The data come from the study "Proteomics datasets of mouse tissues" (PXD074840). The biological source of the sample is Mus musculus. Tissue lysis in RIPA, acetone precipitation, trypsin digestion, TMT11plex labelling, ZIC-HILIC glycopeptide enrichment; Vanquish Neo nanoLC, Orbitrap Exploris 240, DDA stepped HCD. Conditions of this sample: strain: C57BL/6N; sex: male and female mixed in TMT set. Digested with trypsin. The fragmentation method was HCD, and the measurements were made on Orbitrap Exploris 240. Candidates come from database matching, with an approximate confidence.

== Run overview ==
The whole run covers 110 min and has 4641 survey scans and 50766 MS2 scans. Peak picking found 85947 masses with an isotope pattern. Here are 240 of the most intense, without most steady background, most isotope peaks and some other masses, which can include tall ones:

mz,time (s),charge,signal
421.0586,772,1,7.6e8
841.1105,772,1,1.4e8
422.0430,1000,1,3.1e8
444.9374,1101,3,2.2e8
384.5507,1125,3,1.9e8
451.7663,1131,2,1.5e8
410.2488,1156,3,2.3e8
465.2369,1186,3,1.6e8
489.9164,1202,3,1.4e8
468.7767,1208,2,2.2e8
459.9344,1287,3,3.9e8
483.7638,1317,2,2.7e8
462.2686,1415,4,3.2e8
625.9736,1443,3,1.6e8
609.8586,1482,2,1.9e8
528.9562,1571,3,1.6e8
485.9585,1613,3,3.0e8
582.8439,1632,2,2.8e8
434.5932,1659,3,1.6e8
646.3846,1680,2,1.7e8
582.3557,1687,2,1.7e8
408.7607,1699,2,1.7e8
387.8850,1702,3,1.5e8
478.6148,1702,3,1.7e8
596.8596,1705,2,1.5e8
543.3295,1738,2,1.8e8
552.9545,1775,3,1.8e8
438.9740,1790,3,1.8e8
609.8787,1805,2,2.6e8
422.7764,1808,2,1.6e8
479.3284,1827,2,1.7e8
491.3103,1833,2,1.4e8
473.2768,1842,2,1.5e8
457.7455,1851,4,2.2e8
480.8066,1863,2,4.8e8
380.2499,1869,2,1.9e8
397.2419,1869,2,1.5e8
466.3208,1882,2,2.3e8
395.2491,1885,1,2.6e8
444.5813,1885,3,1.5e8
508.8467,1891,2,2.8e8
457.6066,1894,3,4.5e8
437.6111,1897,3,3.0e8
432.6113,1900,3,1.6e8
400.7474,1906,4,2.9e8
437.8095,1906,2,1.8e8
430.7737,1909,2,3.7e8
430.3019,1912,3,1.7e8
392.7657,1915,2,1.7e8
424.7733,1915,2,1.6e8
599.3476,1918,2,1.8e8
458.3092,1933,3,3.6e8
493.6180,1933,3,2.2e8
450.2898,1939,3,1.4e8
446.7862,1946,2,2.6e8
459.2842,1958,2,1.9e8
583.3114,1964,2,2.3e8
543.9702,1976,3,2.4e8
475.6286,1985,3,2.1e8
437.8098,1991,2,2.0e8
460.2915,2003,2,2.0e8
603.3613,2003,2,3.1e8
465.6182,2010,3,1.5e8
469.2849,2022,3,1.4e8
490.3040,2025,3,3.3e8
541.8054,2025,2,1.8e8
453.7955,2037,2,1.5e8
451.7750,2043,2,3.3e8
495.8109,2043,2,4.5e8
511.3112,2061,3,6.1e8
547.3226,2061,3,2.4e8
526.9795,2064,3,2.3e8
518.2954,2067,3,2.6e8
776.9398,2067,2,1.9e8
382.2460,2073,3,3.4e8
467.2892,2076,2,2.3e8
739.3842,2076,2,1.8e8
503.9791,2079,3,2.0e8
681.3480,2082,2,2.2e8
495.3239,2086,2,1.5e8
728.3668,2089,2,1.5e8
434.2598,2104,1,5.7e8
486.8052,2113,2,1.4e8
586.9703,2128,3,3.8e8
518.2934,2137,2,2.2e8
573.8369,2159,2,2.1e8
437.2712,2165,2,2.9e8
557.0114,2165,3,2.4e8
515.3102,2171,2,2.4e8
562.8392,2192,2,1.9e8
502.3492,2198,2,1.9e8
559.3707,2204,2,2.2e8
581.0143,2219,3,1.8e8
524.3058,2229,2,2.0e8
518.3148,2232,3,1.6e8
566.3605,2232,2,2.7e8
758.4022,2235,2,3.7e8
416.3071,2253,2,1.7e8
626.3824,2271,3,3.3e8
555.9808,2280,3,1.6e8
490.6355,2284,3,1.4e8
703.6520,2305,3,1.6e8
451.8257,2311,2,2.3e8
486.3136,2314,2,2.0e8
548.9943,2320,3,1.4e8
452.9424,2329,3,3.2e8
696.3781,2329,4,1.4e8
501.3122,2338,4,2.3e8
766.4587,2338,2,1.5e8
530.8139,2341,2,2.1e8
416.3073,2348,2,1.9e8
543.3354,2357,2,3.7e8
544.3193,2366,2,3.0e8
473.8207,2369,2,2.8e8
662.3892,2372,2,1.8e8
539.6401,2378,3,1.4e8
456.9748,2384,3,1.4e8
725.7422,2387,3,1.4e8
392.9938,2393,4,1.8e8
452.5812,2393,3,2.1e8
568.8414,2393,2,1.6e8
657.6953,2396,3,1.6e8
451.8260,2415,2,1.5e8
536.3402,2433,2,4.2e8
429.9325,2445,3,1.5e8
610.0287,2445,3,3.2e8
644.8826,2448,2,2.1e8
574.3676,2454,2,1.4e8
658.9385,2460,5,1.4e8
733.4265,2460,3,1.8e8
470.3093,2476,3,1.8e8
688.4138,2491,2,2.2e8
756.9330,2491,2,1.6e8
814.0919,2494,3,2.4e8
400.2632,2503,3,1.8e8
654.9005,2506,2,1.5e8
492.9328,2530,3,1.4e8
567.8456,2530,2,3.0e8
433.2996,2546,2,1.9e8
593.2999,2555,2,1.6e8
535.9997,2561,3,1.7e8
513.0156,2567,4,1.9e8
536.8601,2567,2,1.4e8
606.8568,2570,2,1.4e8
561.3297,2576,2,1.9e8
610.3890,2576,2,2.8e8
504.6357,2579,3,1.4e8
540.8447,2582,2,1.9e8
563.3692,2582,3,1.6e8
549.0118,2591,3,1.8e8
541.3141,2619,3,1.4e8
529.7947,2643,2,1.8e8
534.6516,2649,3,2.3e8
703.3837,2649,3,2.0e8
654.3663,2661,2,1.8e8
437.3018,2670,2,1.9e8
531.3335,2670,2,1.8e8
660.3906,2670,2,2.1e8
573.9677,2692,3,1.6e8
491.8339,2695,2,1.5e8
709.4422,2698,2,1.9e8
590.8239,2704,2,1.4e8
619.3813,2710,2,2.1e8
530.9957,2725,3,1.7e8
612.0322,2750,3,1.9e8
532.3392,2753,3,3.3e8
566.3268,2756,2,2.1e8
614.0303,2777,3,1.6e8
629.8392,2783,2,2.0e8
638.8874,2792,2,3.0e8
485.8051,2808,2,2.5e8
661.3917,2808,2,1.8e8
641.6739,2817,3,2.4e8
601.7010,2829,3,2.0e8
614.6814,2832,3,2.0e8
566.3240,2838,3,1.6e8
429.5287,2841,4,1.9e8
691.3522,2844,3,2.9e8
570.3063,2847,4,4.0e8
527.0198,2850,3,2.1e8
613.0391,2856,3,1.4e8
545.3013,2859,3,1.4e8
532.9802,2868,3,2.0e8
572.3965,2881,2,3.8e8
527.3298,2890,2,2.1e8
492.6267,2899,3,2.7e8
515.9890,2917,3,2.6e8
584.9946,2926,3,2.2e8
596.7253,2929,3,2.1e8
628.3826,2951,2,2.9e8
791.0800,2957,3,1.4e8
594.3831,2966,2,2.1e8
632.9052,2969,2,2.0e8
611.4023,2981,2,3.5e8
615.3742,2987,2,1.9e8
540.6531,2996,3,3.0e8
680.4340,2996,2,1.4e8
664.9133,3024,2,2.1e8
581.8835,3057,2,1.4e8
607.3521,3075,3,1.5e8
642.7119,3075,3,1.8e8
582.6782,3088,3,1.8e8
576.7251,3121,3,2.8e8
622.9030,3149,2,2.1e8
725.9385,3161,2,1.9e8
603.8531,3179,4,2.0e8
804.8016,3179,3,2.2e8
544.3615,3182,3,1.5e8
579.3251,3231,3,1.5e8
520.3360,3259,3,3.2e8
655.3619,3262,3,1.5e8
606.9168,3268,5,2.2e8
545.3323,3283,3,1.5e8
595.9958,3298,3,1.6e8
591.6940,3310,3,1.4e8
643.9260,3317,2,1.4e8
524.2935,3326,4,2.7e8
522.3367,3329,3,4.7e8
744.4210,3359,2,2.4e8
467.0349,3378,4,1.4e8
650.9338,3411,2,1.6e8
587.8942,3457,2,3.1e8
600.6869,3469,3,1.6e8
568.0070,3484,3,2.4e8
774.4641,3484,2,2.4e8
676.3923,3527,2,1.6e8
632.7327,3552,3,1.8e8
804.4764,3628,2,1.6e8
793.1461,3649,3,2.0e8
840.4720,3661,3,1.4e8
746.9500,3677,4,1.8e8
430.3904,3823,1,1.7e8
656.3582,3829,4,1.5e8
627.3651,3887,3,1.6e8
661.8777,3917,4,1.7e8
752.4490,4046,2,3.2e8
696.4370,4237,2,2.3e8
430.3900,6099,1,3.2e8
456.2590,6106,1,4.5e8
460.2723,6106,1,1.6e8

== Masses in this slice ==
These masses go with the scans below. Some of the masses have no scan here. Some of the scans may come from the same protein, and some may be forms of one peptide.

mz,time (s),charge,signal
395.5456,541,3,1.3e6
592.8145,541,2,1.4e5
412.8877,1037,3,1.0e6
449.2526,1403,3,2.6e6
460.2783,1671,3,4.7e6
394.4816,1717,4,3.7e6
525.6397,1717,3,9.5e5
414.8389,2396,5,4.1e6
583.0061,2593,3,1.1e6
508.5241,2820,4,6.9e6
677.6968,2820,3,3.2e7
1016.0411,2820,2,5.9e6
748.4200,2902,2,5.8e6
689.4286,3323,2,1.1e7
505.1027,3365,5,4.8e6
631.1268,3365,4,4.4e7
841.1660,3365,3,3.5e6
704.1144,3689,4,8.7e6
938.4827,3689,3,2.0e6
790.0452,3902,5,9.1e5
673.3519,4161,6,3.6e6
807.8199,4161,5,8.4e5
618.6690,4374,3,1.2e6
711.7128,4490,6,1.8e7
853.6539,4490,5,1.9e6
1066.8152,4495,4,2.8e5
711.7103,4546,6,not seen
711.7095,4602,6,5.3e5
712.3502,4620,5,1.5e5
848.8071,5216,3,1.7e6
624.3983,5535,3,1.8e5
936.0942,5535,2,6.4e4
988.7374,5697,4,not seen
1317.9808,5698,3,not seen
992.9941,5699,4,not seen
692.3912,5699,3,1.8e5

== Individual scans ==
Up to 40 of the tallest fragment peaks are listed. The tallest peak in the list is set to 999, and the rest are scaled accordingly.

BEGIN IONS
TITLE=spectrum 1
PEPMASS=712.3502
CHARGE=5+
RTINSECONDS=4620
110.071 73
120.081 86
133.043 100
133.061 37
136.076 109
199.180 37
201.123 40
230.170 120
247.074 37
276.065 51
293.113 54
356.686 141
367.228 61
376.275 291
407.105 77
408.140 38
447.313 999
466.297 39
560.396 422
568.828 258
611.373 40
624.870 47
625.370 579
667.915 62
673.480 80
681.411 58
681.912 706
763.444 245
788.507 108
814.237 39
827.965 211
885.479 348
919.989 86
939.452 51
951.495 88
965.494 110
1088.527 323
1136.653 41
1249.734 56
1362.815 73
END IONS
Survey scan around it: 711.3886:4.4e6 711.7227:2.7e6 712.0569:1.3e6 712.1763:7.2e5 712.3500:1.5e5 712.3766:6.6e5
Fragment ions: none made
Proposed sequence: not identified
Part of the spectrum fits: (+229.16)-AK(+229.16)YWELIYEDC(+57.02)MDLIAK(+229.16), charge 4, m/z 712.89; its peaks: 376.275 y1, 447.313 y2, 560.396 y3, 673.480 y4, 788.507 y5, 1136.653 b5, 1249.734 b6, 1362.815 b7

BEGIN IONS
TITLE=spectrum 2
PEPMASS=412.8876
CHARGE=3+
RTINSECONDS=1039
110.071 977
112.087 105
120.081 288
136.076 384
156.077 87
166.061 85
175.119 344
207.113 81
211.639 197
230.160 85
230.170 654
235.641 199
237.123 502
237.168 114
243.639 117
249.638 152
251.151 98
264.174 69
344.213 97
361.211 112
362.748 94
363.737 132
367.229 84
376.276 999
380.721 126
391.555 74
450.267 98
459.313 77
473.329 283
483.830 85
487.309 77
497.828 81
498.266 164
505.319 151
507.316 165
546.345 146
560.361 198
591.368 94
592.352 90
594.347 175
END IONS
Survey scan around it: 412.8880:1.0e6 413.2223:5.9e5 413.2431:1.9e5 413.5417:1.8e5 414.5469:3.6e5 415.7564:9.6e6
Fragment ions: none made
Proposed sequence: no peptide assigned

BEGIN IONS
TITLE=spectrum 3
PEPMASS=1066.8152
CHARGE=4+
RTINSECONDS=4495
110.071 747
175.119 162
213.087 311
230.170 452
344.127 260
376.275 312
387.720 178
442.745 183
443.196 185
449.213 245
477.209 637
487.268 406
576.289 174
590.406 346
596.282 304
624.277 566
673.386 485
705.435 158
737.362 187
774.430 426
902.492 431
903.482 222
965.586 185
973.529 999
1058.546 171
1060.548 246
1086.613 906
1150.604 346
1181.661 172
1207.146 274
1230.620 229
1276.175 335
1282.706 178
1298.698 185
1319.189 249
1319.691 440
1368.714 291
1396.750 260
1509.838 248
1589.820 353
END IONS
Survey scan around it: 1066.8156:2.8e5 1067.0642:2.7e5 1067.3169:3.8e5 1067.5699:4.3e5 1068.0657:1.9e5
Fragment ions: 175.119 y1, 576.289 y4, 387.720 y6++, 1230.620 y10, 1150.604 y17++, 1207.146 y18++, 1319.189 y20++, 1368.714 y21++, 1589.820 y25++, 673.386 b4, 774.430 b5, 902.492 b6, 973.529 b7, 1086.613 b8, 1298.698 b10, 213.087 internal PD, 344.127 internal PDM, 443.196 internal PDMV, 110.071 Imm-H, 230.170 tag ion, 1319.691 y20++ iso1
Proposed sequence: (+229.16)-ISGWTQALPDMVVSHLFGK(+229.16)EEIHNNVEVVHTYR
Reliability: high
From: Protein NDRG1 (Ndrg1, Q62433)

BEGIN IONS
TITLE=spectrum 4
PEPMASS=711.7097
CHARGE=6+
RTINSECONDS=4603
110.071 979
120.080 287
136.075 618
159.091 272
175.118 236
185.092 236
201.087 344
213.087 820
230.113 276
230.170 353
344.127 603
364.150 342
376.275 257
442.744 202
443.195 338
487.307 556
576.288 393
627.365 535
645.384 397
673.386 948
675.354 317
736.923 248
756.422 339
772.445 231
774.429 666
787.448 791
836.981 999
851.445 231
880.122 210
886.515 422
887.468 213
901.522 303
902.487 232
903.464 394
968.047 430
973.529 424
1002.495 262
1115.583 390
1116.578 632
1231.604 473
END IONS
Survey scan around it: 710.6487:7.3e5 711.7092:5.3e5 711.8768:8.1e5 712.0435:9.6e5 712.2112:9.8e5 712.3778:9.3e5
Relative to scan 3, this peptide measures about 0.98 Da heavier. Recurring here: that scan's b4, b5, b6, b7, y1 and y4. Moved by the same mass: that scan's y10 to 1231.604.
Fragment ions: 175.118 y1, 576.288 y4, 675.354 y5, 903.464 y7, 1116.578 y9, 1231.604 y10, 880.122 y20+++, 487.307 b3, 673.386 b4, 774.429 b5, 902.487 b6, 973.529 b7, 756.422 b5-H2O, 185.092 internal PD-CO, 213.087 internal PD, 230.113 internal TQ, 344.127 internal PDM, 443.195 internal PDMV, 110.071 Imm-H, 120.080 Imm-F, 136.075 Imm-Y, 159.091 Imm-W, 230.170 tag ion
Proposed sequence: (+229.16)-ISGWTQALPDMVVSHLFGK(+229.16)EEIHN(+0.98)NVEVVHTYR
Reliability: high
From: Protein NDRG1 (Ndrg1, Q62433)

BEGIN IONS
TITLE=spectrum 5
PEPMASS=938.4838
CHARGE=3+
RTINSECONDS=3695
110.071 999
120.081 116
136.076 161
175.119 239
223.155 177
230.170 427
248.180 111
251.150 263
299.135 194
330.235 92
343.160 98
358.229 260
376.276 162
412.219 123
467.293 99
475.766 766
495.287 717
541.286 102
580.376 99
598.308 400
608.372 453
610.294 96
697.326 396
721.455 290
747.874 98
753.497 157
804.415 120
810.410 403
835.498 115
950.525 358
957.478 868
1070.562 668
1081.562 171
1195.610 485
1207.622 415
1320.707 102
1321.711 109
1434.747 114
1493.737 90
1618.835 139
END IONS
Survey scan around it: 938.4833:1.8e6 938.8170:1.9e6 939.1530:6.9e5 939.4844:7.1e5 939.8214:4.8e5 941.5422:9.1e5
Fragment ions: 175.119 y1, 610.294 y5, 697.326 y6, 810.410 y7, 957.478 y8, 1070.562 y9, 1207.622 y10, 1320.707 y11, 1434.747 y12, 1618.835 y14, 358.229 b1, 495.287 b2, 608.372 b3, 721.455 b4, 835.498 b5, 950.525 b6, 475.766 b6++, 1081.562 b7, 541.286 b7++, 1195.610 b8, 598.308 b8++, 1493.737 b11, 330.235 a1, 467.293 a2, 580.376 a3, 223.155 internal HI-CO, 251.150 internal HI, 299.135 internal NPS, 343.160 internal LND, 412.219 internal PSNL, 110.071 Imm-H, 120.081 Imm-F, 136.076 Imm-Y, 230.170 tag ion, 1321.711 y11 iso1
Proposed sequence: (+229.16)-QHILNDMNPSNLHLFISAYNSR
Reliability: very high
From: Protein NDRG1 (Ndrg1, Q62433)

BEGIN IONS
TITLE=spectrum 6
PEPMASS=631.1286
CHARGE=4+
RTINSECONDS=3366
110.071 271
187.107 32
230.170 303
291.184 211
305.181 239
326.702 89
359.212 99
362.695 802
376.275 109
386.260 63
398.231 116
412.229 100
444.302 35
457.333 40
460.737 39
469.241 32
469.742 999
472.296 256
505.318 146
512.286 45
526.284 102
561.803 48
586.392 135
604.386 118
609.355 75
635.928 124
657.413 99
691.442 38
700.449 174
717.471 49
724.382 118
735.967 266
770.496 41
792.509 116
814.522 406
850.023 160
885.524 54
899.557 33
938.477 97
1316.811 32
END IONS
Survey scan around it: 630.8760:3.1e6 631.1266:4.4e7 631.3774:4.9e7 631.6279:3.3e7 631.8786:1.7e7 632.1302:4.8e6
Fragment ions: 376.275 y1, 505.318 y2, 604.386 y3, 717.471 y4, 814.522 y5, 586.392 y6++, 635.928 y7++, 700.449 y8++, 735.967 y9++, 792.509 y10++, 850.023 y11++, 899.557 y12++, 359.212 b1, 472.296 b2, 609.355 b3, 305.181 b3++, 724.382 b4, 362.695 b4++, 412.229 b5++, 938.477 b6, 469.742 b6++, 526.284 b7++, 561.803 b8++, 691.442 y8-H2O++, 460.737 b6-H2O++, 444.302 a2, 457.333 internal VK(+229.16), 657.413 internal AEVK(+229.16), 110.071 Imm-H, 230.170 tag ion
Proposed sequence: (+229.16)-ELHDVDLAEVK(+229.16)PLVEK(+229.16)
Reliability: very high
From: Protein NDRG1 (Ndrg1, Q62433)

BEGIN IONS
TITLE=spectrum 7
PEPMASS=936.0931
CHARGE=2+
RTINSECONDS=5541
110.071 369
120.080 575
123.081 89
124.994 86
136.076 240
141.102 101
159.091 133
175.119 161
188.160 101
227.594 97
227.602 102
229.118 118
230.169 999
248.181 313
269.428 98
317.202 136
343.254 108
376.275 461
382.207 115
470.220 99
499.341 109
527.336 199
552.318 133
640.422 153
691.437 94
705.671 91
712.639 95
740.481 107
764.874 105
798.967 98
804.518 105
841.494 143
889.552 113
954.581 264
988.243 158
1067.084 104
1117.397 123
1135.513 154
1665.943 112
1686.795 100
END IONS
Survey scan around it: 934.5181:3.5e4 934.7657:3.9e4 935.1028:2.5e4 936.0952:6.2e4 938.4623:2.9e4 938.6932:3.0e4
Fragment ions: 376.275 y1, 691.437 y4, 804.518 y5, 317.202 b1, 527.336 b3, 640.422 b4, 841.494 b6, 954.581 b7, 499.341 a3, 230.169 tag ion
Proposed sequence: (+229.16)-SPLISNIIIMALK(+229.16)
Reliability: very high
From: 3 beta-hydroxysteroid dehydrogenase/Delta 5-->4-isomerase type 2 (Hsd3b2, P26149)

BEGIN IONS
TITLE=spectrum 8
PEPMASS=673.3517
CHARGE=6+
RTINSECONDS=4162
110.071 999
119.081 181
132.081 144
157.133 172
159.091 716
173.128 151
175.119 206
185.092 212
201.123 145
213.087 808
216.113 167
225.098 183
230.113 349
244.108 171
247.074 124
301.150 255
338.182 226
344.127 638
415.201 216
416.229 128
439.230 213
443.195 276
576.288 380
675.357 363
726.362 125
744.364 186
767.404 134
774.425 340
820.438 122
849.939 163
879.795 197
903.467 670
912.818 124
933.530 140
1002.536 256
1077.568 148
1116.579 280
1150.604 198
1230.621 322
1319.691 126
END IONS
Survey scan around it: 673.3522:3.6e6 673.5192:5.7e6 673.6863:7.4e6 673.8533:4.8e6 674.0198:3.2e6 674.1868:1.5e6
Against scan 3, the neutral mass is about 229.17 Da lighter. The peaks in common include scan 3's y1, y4, y10 and y17++. Moved by the same mass: that scan's b7 to 744.364.
Fragment ions: 175.119 y1, 338.182 y2, 439.230 y3, 576.288 y4, 675.357 y5, 774.425 y6, 903.467 y7, 1002.536 y8, 1116.579 y9, 1230.621 y10, 1150.604 y17++, 767.404 y17+++, 879.795 y20+++, 912.818 y21+++, 201.123 b2, 744.364 b7, 726.362 b7-H2O, 173.128 a2, 185.092 internal PD-CO, 213.087 internal PD, 216.113 internal GW-CO, 225.098 internal SH, 230.113 internal TQ, 244.108 internal GW, 247.074 internal DM, 301.150 internal TQA, 344.127 internal PDM, 443.195 internal PDMV, 110.071 Imm-H, 159.091 Imm-W
Proposed sequence: ISGWTQALPDMVVSHLFGK(+229.16)EEIHNNVEVVHTYR
Reliability: high
From: Protein NDRG1 (Ndrg1, Q62433)

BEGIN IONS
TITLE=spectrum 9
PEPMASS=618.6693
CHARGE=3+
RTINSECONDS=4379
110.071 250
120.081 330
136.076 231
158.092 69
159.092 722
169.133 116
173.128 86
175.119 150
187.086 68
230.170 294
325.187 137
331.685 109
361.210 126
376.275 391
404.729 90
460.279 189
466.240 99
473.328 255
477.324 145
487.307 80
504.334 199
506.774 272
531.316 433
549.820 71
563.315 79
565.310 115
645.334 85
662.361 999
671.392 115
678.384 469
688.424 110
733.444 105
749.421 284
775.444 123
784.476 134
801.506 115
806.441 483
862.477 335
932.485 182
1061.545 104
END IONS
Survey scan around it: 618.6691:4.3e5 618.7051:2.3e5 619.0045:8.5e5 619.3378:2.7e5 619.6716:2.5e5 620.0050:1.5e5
Fragment ions: 175.119 y1, 466.240 y3, 565.310 y4, 662.361 y5, 331.685 y5++, 775.444 y6, 862.477 y7, 361.210 b1, 460.279 b2, 531.316 b3, 678.384 b4, 749.421 b5, 806.441 b6, 158.092 y1-NH3, 645.334 y5-NH3, 1061.545 b8-H2O, 325.187 internal PVQ, 120.081 Imm-F, 136.076 Imm-Y, 159.092 Imm-W, 230.170 tag ion
Proposed sequence: (+229.16)-MVAFAGWSLPVQYR
Reliability: very high
From: Aminomethyltransferase, mitochondrial (Amt, Q8CFA2)

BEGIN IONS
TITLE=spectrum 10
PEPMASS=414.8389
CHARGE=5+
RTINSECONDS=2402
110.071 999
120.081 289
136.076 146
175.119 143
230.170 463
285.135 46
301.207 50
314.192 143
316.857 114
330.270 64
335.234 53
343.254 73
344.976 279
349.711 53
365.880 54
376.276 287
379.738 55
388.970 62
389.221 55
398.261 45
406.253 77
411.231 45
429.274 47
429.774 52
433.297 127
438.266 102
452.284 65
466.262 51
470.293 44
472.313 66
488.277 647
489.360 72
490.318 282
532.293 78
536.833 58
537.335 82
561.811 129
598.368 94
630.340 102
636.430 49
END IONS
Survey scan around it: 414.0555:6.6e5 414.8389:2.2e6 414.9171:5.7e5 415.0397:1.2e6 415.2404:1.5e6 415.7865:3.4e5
Fragment ions: 376.276 y1, 433.297 y2, 490.318 y3, 314.192 y4++, 349.711 y5++, 406.253 y6++, 316.857 y7+++, 365.880 y8+++, 488.277 b6++, 561.811 b7++, 630.340 b8++, 470.293 b2-NH3, 285.135 internal FH, 110.071 Imm-H, 120.081 Imm-F, 136.076 Imm-Y, 230.170 tag ion
Proposed sequence: (+229.16)-RTPLYDFHLAHGGK(+229.16)
Reliability: very high
From: Aminomethyltransferase, mitochondrial (Amt, Q8CFA2)

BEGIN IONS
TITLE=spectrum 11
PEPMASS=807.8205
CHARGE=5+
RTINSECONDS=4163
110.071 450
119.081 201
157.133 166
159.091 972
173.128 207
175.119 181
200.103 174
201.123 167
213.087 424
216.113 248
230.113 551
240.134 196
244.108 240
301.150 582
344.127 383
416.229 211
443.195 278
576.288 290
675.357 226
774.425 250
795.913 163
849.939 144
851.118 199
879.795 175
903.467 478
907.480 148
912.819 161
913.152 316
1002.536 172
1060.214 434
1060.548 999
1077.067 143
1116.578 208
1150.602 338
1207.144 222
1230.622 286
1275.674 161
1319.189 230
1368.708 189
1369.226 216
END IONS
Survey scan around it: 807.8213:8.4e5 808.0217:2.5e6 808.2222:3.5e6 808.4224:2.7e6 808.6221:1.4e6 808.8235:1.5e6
Same neutral mass as scan 8, at another charge and at about the same time. The peaks in common include scan 8's y6, y7, y8, y9, y10, y17++, y20+++ and y21+++.
Fragment ions: 175.119 y1, 576.288 y4, 675.357 y5, 774.425 y6, 903.467 y7, 1002.536 y8, 1116.578 y9, 1230.622 y10, 1077.067 y16++, 1150.602 y17++, 1207.144 y18++, 1275.674 y19++, 1319.189 y20++, 879.795 y20+++, 912.819 y21+++, 1060.214 y25+++, 201.123 b2, 240.134 b3-H2O, 173.128 a2, 200.103 internal QA, 213.087 internal PD, 216.113 internal GW-CO, 230.113 internal TQ, 244.108 internal GW, 301.150 internal TQA, 344.127 internal PDM, 443.195 internal PDMV, 110.071 Imm-H, 159.091 Imm-W, 913.152 y21+++ iso1, 1060.548 y25+++ iso1
Proposed sequence: ISGWTQALPDMVVSHLFGK(+229.16)EEIHNNVEVVHTYR
Reliability: very high
From: Protein NDRG1 (Ndrg1, Q62433)

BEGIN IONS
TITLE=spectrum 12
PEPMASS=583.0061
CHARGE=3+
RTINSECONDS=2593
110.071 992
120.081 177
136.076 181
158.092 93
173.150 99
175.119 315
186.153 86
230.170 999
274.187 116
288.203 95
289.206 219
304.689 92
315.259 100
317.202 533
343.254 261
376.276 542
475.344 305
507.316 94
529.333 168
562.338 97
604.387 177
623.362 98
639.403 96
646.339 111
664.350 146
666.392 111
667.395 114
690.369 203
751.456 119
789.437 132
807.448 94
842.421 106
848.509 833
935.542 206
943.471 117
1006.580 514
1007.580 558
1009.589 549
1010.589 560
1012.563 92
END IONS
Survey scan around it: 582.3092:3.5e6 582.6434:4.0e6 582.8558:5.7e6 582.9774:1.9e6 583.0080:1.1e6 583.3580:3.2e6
Fragment ions: 175.119 y1, 274.187 y2, 623.362 b9++, 158.092 y1-NH3, 136.076 Imm-Y, 230.170 tag ion
Proposed sequence: (+229.16)-YSRPGTQLLVEVR
Reliability: high
From: Aminomethyltransferase, mitochondrial (Amt, Q8CFA2)

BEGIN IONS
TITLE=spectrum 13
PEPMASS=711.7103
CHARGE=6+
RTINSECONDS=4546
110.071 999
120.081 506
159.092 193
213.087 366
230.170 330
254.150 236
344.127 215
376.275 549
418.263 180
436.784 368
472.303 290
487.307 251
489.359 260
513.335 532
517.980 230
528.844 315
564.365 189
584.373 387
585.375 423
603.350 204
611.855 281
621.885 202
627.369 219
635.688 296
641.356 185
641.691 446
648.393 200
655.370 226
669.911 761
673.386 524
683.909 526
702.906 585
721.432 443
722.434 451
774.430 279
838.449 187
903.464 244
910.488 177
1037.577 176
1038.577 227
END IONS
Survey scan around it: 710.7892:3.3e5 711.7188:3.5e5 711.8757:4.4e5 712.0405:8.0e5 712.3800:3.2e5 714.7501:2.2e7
Fragment ions: none made
Proposed sequence: unknown

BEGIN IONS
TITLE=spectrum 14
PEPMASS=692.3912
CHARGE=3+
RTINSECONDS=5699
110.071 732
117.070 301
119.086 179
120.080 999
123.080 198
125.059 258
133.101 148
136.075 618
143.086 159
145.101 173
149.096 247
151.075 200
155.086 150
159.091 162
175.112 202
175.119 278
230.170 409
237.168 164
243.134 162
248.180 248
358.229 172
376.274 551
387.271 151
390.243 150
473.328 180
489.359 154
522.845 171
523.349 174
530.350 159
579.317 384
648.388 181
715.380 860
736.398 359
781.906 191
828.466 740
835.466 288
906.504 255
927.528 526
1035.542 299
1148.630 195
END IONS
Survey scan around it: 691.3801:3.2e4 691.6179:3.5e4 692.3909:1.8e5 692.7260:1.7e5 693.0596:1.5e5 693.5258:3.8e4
Fragment ions: 175.119 y1, 387.271 y3, 736.398 y6, 835.466 y7, 906.504 y8, 1035.542 y9, 1148.630 y10, 358.229 b1, 715.380 b4, 828.466 b5, 927.528 b6, 136.075 Imm-Y, 230.170 tag ion
Proposed sequence: (+229.16)-QLEDLVIEAVYADVLR
Reliability: very high
From: COP9 signalosome complex subunit 7a (Cops7a, Q9CZ04)

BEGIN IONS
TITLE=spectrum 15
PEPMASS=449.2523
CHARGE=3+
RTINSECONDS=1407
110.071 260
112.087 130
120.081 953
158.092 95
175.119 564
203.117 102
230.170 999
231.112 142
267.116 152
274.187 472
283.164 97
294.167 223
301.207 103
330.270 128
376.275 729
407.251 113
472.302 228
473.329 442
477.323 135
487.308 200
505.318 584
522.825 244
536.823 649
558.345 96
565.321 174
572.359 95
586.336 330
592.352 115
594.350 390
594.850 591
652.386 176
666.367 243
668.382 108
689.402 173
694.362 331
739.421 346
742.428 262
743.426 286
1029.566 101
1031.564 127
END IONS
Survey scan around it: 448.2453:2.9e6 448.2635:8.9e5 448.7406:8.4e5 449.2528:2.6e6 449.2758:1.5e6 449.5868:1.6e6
Fragment ions: 376.275 y1, 505.318 y2, 652.386 y3, 294.167 b2, 407.251 b3, 565.321 b5, 283.164 b5++, 694.362 b6, 487.308 y2-H2O, 666.367 a6, 110.071 Imm-H, 112.087 Imm-R-NH3, 120.081 Imm-F, 230.170 tag ion
Proposed sequence: RHLTGEFEK(+229.16)
Reliability: very high
From: GTP-binding nuclear protein Ran (Ran, P62827) (or a close relative)

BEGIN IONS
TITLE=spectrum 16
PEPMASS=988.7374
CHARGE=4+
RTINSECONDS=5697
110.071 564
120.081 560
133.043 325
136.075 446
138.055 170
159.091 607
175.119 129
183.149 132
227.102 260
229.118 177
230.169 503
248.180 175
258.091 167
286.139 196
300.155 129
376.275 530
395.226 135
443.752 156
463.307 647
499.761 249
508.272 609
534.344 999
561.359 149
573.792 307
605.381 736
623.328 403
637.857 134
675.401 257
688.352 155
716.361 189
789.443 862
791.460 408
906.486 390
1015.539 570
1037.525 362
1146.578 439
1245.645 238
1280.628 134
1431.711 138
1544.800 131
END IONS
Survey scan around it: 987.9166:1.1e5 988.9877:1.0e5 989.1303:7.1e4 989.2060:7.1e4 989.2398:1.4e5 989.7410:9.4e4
Fragment ions: 376.275 y1, 463.307 y2, 534.344 y3, 605.381 y4, 791.460 y5, 906.486 y6, 1037.525 y7, 1280.628 y9, 561.359 b3, 675.401 b4, 789.443 b5, 1015.539 b7, 1146.578 b8, 1245.645 b9, 1431.711 b11, 1544.800 b12, 227.102 internal PE, 229.118 internal VE, 258.091 internal PC(+57.02), 286.139 internal VEG, 300.155 internal EGL, 120.081 Imm-F, 133.043 Imm-C(cam), 159.091 Imm-W, 230.169 tag ion
Proposed sequence: (+229.16)-FALNNPEMVEGLVLMNVNPC(+57.02)AEGWMDWAASK(+229.16)
Reliability: very high
From: Protein NDRG1 (Ndrg1, Q62433)

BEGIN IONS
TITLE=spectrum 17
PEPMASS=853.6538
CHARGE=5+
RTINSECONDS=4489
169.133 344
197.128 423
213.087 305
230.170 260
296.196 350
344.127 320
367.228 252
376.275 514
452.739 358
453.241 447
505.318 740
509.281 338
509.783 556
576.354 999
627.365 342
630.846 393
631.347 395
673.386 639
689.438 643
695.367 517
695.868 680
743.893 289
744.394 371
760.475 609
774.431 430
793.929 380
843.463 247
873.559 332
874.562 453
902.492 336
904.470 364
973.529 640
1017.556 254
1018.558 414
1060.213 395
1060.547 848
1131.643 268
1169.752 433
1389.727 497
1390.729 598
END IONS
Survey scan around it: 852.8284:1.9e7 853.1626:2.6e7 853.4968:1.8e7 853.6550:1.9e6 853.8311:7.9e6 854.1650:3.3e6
The same neutral mass as scan 3, in a different charge state and at about the same time. Shared peaks include scan 3's b4, b5, b6 and b7.
Fragment ions: 1060.213 y25+++, 673.386 b4, 774.431 b5, 902.492 b6, 973.529 b7, 230.170 tag ion, 1060.547 y25+++ iso1
Proposed sequence: (+229.16)-ISGWTQALPDMVVSHLFGK(+229.16)EEIHNNVEVVHTYR
Reliability: low
From: Protein NDRG1 (Ndrg1, Q62433), if the peptide is right
Further peaks fit a co-eluting peptide: (+229.16)-HPDEPVLLEEPVVLALAEK(+229.16), charge 3, m/z 852.83; its peaks: 376.275 y1, 505.318 y2, 576.354 y3, 689.438 y4, 760.475 y5, 873.559 y6, 904.470 b6, 1017.556 b7

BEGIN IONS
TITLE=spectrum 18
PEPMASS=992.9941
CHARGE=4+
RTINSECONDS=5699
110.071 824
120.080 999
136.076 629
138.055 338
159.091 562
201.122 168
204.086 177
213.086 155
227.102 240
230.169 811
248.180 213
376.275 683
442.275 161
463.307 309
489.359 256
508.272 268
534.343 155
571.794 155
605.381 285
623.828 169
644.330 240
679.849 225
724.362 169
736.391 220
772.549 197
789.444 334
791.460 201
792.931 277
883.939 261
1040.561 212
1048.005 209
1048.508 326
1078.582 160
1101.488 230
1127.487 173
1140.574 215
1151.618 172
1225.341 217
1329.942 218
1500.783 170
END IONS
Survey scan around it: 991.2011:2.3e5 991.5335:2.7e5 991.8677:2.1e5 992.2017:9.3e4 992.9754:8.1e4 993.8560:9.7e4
Fragment ions: 376.275 y1, 463.307 y2, 534.343 y3, 605.381 y4, 791.460 y5, 789.444 b5, 120.080 Imm-F, 159.091 Imm-W, 230.169 tag ion
Proposed sequence: (+229.16)-FALNNPEM(+15.99)VEGLVLMNVNPC(+57.02)AEGWMDWAASK(+229.16) picked at isotope +1
Reliability: low
Not ruled out: (+229.16)-FALNNPEMVEGLVLMNVNPC(+57.02)AEGWM(+15.99)DWAASK(+229.16) picked at isotope +1, very low
From: Protein NDRG1 (Ndrg1, Q62433), if the peptide is right

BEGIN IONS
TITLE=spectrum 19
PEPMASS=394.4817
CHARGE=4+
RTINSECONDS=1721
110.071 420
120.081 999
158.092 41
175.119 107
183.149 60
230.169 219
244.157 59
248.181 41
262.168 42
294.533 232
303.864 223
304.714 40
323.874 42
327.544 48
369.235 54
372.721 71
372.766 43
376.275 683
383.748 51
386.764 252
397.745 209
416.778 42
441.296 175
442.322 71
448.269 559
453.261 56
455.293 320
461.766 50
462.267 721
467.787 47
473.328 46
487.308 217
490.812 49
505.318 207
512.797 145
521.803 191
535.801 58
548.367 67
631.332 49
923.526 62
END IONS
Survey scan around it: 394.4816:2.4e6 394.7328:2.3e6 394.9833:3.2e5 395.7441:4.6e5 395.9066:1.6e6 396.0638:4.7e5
Compared with scan 15, the neutral mass is about 229.16 Da heavier. Shared peaks include that scan's y1 and y2. Shifted by that mass, divided by the ion's charge: that scan's b5++ to 397.745, b6 to 923.526.
Fragment ions: 376.275 y1, 505.318 y2, 262.168 b2++, 369.235 b4++, 397.745 b5++, 923.526 b6, 462.267 b6++, 535.801 b7++, 487.308 y2-H2O, 244.157 y2-H2O++, 453.261 b6-H2O++, 110.071 Imm-H, 120.081 Imm-F, 230.169 tag ion
Proposed sequence: (+229.16)-RHLTGEFEK(+229.16)
Reliability: very high
From: GTP-binding nuclear protein Ran (Ran, P62827) (or a close relative)

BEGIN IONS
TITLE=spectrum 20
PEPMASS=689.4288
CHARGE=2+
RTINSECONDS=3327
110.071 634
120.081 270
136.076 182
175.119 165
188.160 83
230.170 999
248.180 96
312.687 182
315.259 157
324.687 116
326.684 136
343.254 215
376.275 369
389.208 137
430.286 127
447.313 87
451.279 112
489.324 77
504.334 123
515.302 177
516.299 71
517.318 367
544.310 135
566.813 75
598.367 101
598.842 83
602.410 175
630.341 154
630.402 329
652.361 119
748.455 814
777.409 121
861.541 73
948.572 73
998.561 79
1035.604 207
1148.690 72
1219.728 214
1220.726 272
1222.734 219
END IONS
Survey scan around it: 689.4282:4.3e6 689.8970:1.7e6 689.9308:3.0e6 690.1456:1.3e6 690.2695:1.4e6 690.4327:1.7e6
Fragment ions: 376.275 y1, 504.334 y2, 748.455 y4, 861.541 y5, 948.572 y6, 1035.604 y7, 343.254 b1, 430.286 b2, 517.318 b3, 630.402 b4, 315.259 a1, 489.324 a3, 602.410 a4, 120.081 Imm-F, 230.170 tag ion
Proposed sequence: (+229.16)-LSSLPFQK(+229.16)
Reliability: very high
From: Nuclear transport factor 2 (Nutf2, P61971)

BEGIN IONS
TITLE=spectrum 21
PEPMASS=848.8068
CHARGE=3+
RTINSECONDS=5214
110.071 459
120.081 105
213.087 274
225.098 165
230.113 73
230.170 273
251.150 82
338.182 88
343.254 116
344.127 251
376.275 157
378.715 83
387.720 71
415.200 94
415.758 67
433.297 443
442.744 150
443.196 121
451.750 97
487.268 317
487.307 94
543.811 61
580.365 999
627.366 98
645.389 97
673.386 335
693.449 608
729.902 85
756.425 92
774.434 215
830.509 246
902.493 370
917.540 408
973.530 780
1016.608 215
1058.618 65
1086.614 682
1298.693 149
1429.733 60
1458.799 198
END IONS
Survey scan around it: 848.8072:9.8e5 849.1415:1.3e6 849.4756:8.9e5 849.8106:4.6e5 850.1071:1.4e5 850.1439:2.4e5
Compared with scan 3, this peptide measures about 1719.83 Da lighter. Shared peaks include scan 3's b4, b5, b6, b7, b8 and b10. Shifted by that mass, divided by the ion's charge: scan 3's y25++ to 729.902 (y11++ here).
Fragment ions: 376.275 y1, 433.297 y2, 580.365 y3, 693.449 y4, 830.509 y5, 415.758 y5++, 917.540 y6, 1016.608 y7, 1458.799 y11, 729.902 y11++, 343.254 b1, 487.307 b3, 673.386 b4, 774.434 b5, 902.493 b6, 973.530 b7, 1086.614 b8, 1298.693 b10, 1429.733 b11, 756.425 b5-H2O, 645.389 a4, 1058.618 a8, 213.087 internal PD, 225.098 internal SH, 230.113 internal TQ, 251.150 internal HL, 338.182 internal SHL, 344.127 internal PDM, 443.196 internal PDMV, 110.071 Imm-H, 120.081 Imm-F, 230.170 tag ion
Proposed sequence: (+229.16)-ISGWTQALPDMVVSHLFGK(+229.16)
Reliability: very high
From: Protein NDRG1 (Ndrg1, Q62433)

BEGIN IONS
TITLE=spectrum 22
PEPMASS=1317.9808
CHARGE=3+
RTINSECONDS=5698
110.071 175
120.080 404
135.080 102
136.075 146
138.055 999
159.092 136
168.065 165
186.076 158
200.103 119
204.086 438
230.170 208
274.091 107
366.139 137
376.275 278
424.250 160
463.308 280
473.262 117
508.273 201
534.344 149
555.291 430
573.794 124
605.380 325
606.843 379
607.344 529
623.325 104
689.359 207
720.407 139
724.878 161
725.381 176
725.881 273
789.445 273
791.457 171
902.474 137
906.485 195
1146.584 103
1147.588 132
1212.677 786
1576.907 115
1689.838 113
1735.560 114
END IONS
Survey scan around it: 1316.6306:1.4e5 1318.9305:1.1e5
Same neutral mass as scan 16, at another charge and at about the same time. The peaks in common include that scan's b5, b8, y1, y2, y3, y4, y5 and y6.
Fragment ions: 376.275 y1, 463.308 y2, 534.344 y3, 605.380 y4, 791.457 y5, 906.485 y6, 789.445 b5, 1146.584 b8, 120.080 Imm-F, 159.092 Imm-W, 230.170 tag ion, 1147.588 b8 iso1
Proposed sequence: (+229.16)-FALNNPEMVEGLVLMNVNPC(+57.02)AEGWMDWAASK(+229.16)
Reliability: high
From: Protein NDRG1 (Ndrg1, Q62433)

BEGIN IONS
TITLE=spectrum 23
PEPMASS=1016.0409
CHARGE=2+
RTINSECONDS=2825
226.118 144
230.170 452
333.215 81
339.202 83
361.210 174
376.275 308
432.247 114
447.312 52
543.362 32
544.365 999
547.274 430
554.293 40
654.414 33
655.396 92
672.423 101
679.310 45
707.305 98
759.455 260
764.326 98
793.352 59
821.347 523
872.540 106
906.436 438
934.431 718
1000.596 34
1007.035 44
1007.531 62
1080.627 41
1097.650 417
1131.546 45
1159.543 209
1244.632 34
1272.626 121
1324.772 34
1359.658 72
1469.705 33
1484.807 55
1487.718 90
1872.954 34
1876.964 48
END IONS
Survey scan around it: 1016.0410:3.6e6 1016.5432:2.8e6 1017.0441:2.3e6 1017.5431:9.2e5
Fragment ions: 376.275 y1, 447.312 y2, 544.365 y3, 672.423 y4, 759.455 y5, 872.540 y6, 1000.596 y7, 1097.650 y8, 1324.772 y11, 1484.807 y12, 361.210 b1, 432.247 b2, 547.274 b3, 707.305 b4, 764.326 b5, 821.347 b6, 934.431 b7, 1159.543 b9, 1272.626 b10, 1359.658 b11, 1487.718 b12, 654.414 y4-H2O, 655.396 y4-NH3, 1080.627 y8-NH3, 1469.705 b12-H2O, 333.215 a1, 679.310 a4, 793.352 a6, 906.436 a7, 1131.546 a9, 1244.632 a10, 1007.035 precursor-H2O++, 1007.531 precursor-NH3++, 226.118 internal PQ, 339.202 internal LPQ, 554.293 internal PQISQ, 230.170 tag ion
Proposed sequence: (+229.16)-MADC(+57.02)GGLPQISQPAK(+229.16)
Reliability: very high
From: Protein NDRG1 (Ndrg1, Q62433)

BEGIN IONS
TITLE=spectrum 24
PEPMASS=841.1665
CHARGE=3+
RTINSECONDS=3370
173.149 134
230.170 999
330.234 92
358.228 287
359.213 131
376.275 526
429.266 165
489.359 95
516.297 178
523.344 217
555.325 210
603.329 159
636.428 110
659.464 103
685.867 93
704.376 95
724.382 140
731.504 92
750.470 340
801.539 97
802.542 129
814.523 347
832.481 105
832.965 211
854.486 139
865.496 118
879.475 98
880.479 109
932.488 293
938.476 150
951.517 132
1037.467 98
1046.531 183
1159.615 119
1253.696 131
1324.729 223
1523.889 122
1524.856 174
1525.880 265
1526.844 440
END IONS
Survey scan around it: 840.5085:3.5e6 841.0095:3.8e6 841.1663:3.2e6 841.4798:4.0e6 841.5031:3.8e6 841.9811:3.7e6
The same neutral mass as scan 6, at another charge and at about the same time. The peaks in common include that scan's b1, b4, b6, y1 and y5.
Fragment ions: 376.275 y1, 814.523 y5, 359.213 b1, 724.382 b4, 938.476 b6, 854.486 b11++, 230.170 tag ion
Proposed sequence: (+229.16)-ELHDVDLAEVK(+229.16)PLVEK(+229.16)
Reliability: high
From: Protein NDRG1 (Ndrg1, Q62433)
Further peaks fit a co-eluting peptide: (+229.16)-QASSTLDNLFK(+229.16), charge 2, m/z 841.48; its peaks: 429.266 b2, 516.297 b3, 523.344 y2, 603.329 b4, 636.428 y3, 704.376 b5, 750.470 y4, 865.496 y5, 932.488 b7, 1046.531 b8, 1159.615 b9, 1253.696 y9, 1324.729 y10

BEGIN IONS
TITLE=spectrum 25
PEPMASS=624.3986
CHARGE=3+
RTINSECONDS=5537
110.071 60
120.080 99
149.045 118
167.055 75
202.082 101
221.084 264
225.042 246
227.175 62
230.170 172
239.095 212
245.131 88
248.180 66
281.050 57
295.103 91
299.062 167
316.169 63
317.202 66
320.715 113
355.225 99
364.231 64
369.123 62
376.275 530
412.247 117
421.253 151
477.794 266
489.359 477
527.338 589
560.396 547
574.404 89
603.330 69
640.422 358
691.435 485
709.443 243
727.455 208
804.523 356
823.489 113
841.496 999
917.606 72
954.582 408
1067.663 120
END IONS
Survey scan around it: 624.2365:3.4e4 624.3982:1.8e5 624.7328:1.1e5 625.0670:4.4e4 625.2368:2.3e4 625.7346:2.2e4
Same neutral mass as scan 7, in a different charge state and at about the same time. The peaks in common include scan 7's b1, b3, b4, b6, b7, y1, y4 and y5.
Fragment ions: 376.275 y1, 489.359 y2, 560.396 y3, 691.435 y4, 804.523 y5, 917.606 y6, 317.202 b1, 527.338 b3, 640.422 b4, 727.455 b5, 841.496 b6, 954.582 b7, 1067.663 b8, 709.443 b5-H2O, 823.489 b6-H2O, 202.082 internal SN, 227.175 internal LI, 245.131 internal IM, 316.169 internal IMA, 230.170 tag ion
Proposed sequence: (+229.16)-SPLISNIIIMALK(+229.16)
Reliability: very high
From: 3 beta-hydroxysteroid dehydrogenase/Delta 5-->4-isomerase type 2 (Hsd3b2, P26149)

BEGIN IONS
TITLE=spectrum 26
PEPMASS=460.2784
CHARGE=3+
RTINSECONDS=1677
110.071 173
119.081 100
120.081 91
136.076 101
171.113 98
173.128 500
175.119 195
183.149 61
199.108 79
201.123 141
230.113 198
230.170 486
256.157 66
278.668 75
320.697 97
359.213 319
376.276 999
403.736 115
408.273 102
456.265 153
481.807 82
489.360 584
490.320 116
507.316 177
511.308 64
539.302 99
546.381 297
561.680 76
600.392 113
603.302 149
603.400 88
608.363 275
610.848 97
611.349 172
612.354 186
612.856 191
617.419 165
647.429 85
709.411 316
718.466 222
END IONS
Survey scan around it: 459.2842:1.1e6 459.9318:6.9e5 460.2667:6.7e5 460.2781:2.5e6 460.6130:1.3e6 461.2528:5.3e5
Fragment ions: 175.119 y1, 408.273 b3++, 481.807 b4++, 120.081 Imm-F, 230.170 tag ion
Proposed sequence: (+229.16)-VK(+229.16)EFQNR
Reliability: high
From: Aminomethyltransferase, mitochondrial (Amt, Q8CFA2)

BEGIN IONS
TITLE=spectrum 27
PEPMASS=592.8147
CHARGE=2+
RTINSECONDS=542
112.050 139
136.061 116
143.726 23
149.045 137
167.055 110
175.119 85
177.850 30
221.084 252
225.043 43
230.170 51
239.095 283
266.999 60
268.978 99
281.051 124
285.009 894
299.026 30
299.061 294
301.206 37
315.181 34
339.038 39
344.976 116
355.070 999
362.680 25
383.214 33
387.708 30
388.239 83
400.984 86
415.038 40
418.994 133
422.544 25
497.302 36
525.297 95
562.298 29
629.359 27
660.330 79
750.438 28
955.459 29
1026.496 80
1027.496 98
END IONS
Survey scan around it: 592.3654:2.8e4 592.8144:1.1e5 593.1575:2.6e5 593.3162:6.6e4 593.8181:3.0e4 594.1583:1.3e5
Fragment ions: 175.119 y1, 660.330 y6, 301.206 b1, 388.239 b2, 525.297 b3, 497.302 a3, 230.170 tag ion
Proposed sequence: (+229.16)-ASHPSTAER
Reliability: high
From: Mannosyl-oligosaccharide glucosidase (Mogs, Q80UM7)

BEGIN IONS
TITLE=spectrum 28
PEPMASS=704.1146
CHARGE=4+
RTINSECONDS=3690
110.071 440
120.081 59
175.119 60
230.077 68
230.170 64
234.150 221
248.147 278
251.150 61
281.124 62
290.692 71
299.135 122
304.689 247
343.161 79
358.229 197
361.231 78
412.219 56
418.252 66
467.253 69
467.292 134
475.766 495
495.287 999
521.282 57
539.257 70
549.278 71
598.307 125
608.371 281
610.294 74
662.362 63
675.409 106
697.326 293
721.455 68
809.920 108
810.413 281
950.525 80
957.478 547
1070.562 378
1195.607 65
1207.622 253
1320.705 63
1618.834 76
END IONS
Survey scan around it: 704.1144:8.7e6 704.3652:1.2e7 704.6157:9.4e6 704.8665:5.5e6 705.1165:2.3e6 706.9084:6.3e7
The same neutral mass as scan 5, at another charge and at about the same time. Recurring here: scan 5's y5, y6, y7, y8, y9, y10, y11 and y14.
Fragment ions: 175.119 y1, 539.257 y4, 610.294 y5, 697.326 y6, 810.413 y7, 957.478 y8, 1070.562 y9, 1207.622 y10, 1320.705 y11, 1618.834 y14, 809.920 y14++, 358.229 b1, 495.287 b2, 248.147 b2++, 608.371 b3, 304.689 b3++, 721.455 b4, 361.231 b4++, 418.252 b5++, 950.525 b6, 475.766 b6++, 1195.607 b8, 598.307 b8++, 467.253 b6-NH3++, 467.292 a2, 230.077 internal ND, 251.150 internal HI, 281.124 internal NPS-H2O, 299.135 internal NPS, 343.161 internal LND, 412.219 internal PSNL, 549.278 internal PSNLH, 662.362 internal PSNLHL, 110.071 Imm-H, 120.081 Imm-F, 230.170 tag ion
Proposed sequence: (+229.16)-QHILNDMNPSNLHLFISAYNSR
Reliability: very high
From: Protein NDRG1 (Ndrg1, Q62433)

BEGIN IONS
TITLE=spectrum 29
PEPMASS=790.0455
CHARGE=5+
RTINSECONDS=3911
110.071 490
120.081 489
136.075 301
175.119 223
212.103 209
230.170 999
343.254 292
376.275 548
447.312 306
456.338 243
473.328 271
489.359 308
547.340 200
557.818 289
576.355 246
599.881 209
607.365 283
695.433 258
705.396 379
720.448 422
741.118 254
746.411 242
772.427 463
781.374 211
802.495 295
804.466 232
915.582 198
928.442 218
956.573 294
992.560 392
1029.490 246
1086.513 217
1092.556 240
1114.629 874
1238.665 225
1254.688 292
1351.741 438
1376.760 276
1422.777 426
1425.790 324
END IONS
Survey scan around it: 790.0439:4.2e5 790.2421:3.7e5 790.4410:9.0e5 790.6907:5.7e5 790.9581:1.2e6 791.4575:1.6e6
Fragment ions: 376.275 y1, 599.881 y7++, 695.433 y13+++, 741.118 y14+++, 802.495 y16+++, 781.374 b4, 928.442 b5, 1029.490 b6, 1086.513 b7, 110.071 Imm-H, 120.081 Imm-F, 136.075 Imm-Y, 230.170 tag ion
Proposed sequence: (+229.16)-YVEC(+57.02)FTGPNIMALHGMLINK(+229.16)PPDVGK(+229.16)K(+229.16)
Reliability: high
From: Phytanoyl-CoA dioxygenase, peroxisomal (Phyh, O35386)
Further peaks fit a co-eluting peptide: (+229.16)-TIYISGQVGLDPSSGQLVPGGVVEEAK(+229.16), charge 4, m/z 790.44; its peaks: 447.312 y2, 576.355 y3, 607.365 b3, 705.396 y4, 720.448 b4, 804.466 y5, 992.560 b7, 1114.629 y9, 1376.760 b11

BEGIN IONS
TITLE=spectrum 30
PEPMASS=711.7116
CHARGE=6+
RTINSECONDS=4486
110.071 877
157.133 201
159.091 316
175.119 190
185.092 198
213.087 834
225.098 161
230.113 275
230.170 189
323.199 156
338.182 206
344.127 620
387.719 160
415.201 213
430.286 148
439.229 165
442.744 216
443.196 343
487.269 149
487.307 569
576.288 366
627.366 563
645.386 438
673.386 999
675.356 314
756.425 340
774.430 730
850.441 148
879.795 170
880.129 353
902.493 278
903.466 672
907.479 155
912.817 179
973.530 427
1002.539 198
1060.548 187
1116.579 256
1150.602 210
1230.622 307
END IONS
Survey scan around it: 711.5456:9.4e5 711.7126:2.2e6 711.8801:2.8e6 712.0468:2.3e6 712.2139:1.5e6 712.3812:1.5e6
Fragment ions: 175.119 y1, 338.182 y2, 439.229 y3, 576.288 y4, 675.356 y5, 387.719 y6++, 903.466 y7, 1002.539 y8, 1116.579 y9, 1230.622 y10, 1150.602 y17++, 879.795 y20+++, 912.817 y21+++, 430.286 b2, 487.307 b3, 673.386 b4, 774.430 b5, 902.493 b6, 973.530 b7, 756.425 b5-H2O, 185.092 internal PD-CO, 213.087 internal PD, 225.098 internal SH, 230.113 internal TQ, 344.127 internal PDM, 443.196 internal PDMV, 110.071 Imm-H, 159.091 Imm-W, 230.170 tag ion, 880.129 y20+++ iso1
Proposed sequence: (+229.16)-ISGWTQALPDMVVSHLFGK(+229.16)EEIHNNVEVVHTYR picked at isotope +1
Reliability: very high
From: Protein NDRG1 (Ndrg1, Q62433)

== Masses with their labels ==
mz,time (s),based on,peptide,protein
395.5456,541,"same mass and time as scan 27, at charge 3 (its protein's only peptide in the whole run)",(+229.16)-ASHPSTAER,Mogs (rests on one peptide)
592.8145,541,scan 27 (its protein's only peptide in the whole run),(+229.16)-ASHPSTAER,Mogs (rests on one peptide)
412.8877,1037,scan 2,unlabelled,-
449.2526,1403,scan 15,RHLTGEFEK(+229.16),Ran (or a close relative)
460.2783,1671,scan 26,(+229.16)-VK(+229.16)EFQNR,Amt
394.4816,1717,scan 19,(+229.16)-RHLTGEFEK(+229.16),Ran (or a close relative)
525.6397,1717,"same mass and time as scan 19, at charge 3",(+229.16)-RHLTGEFEK(+229.16),Ran (or a close relative)
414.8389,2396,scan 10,(+229.16)-RTPLYDFHLAHGGK(+229.16),Amt
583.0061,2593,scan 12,(+229.16)-YSRPGTQLLVEVR,Amt
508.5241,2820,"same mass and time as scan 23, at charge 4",(+229.16)-MADC(+57.02)GGLPQISQPAK(+229.16),Ndrg1
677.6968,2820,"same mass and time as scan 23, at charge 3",(+229.16)-MADC(+57.02)GGLPQISQPAK(+229.16),Ndrg1
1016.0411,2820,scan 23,(+229.16)-MADC(+57.02)GGLPQISQPAK(+229.16),Ndrg1
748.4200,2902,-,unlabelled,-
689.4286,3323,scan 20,(+229.16)-LSSLPFQK(+229.16),Nutf2
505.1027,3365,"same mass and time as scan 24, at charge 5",(+229.16)-ELHDVDLAEVK(+229.16)PLVEK(+229.16),Ndrg1
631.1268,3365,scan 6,(+229.16)-ELHDVDLAEVK(+229.16)PLVEK(+229.16),Ndrg1
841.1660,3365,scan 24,(+229.16)-ELHDVDLAEVK(+229.16)PLVEK(+229.16),Ndrg1
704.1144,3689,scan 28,(+229.16)-QHILNDMNPSNLHLFISAYNSR,Ndrg1
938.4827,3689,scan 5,(+229.16)-QHILNDMNPSNLHLFISAYNSR,Ndrg1
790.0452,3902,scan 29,(+229.16)-YVEC(+57.02)FTGPNIMALHGMLINK(+229.16)PPDVGK(+229.16)K(+229.16),Phyh
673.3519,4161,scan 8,ISGWTQALPDMVVSHLFGK(+229.16)EEIHNNVEVVHTYR,Ndrg1
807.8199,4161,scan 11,ISGWTQALPDMVVSHLFGK(+229.16)EEIHNNVEVVHTYR,Ndrg1
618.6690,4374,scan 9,(+229.16)-MVAFAGWSLPVQYR,Amt
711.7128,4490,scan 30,(+229.16)-ISGWTQALPDMVVSHLFGK(+229.16)EEIHNNVEVVHTYR picked at isotope +1,Ndrg1
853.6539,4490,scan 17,(+229.16)-ISGWTQALPDMVVSHLFGK(+229.16)EEIHNNVEVVHTYR (uncertain),"Ndrg1, if the peptide is right"
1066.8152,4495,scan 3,(+229.16)-ISGWTQALPDMVVSHLFGK(+229.16)EEIHNNVEVVHTYR,Ndrg1
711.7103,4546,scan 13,unlabelled,-
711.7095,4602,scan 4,(+229.16)-ISGWTQALPDMVVSHLFGK(+229.16)EEIHN(+0.98)NVEVVHTYR,Ndrg1
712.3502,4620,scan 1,unlabelled,-
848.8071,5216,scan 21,(+229.16)-ISGWTQALPDMVVSHLFGK(+229.16),Ndrg1
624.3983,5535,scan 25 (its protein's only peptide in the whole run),(+229.16)-SPLISNIIIMALK(+229.16),Hsd3b2 (rests on one peptide)
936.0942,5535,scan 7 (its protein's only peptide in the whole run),(+229.16)-SPLISNIIIMALK(+229.16),Hsd3b2 (rests on one peptide)
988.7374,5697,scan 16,(+229.16)-FALNNPEMVEGLVLMNVNPC(+57.02)AEGWMDWAASK(+229.16),Ndrg1
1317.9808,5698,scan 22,(+229.16)-FALNNPEMVEGLVLMNVNPC(+57.02)AEGWMDWAASK(+229.16),Ndrg1
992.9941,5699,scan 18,(+229.16)-FALNNPEM(+15.99)VEGLVLMNVNPC(+57.02)AEGWMDWAASK(+229.16) picked at isotope +1 (only a guess),"Ndrg1, if the peptide is right"
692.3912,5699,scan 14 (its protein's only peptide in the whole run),(+229.16)-QLEDLVIEAVYADVLR,Cops7a (rests on one peptide)

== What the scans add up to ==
- Scans 3, 4, 5, 6, 8, 11, 16, 21, 22, 23, 24, 28 and 30: 6 peptides of Protein NDRG1 (Ndrg1, Q62433). These scans cover residues 4-19, 149-234 and 286-300 of its 394 residues. Scans 17 and 18 may belong here too.
- Scans 9, 10, 12 and 26: 4 peptides of Aminomethyltransferase, mitochondrial (Amt, Q8CFA2). These scans cover residues 35-62, 160-166 and 369-381 of its 403 residues.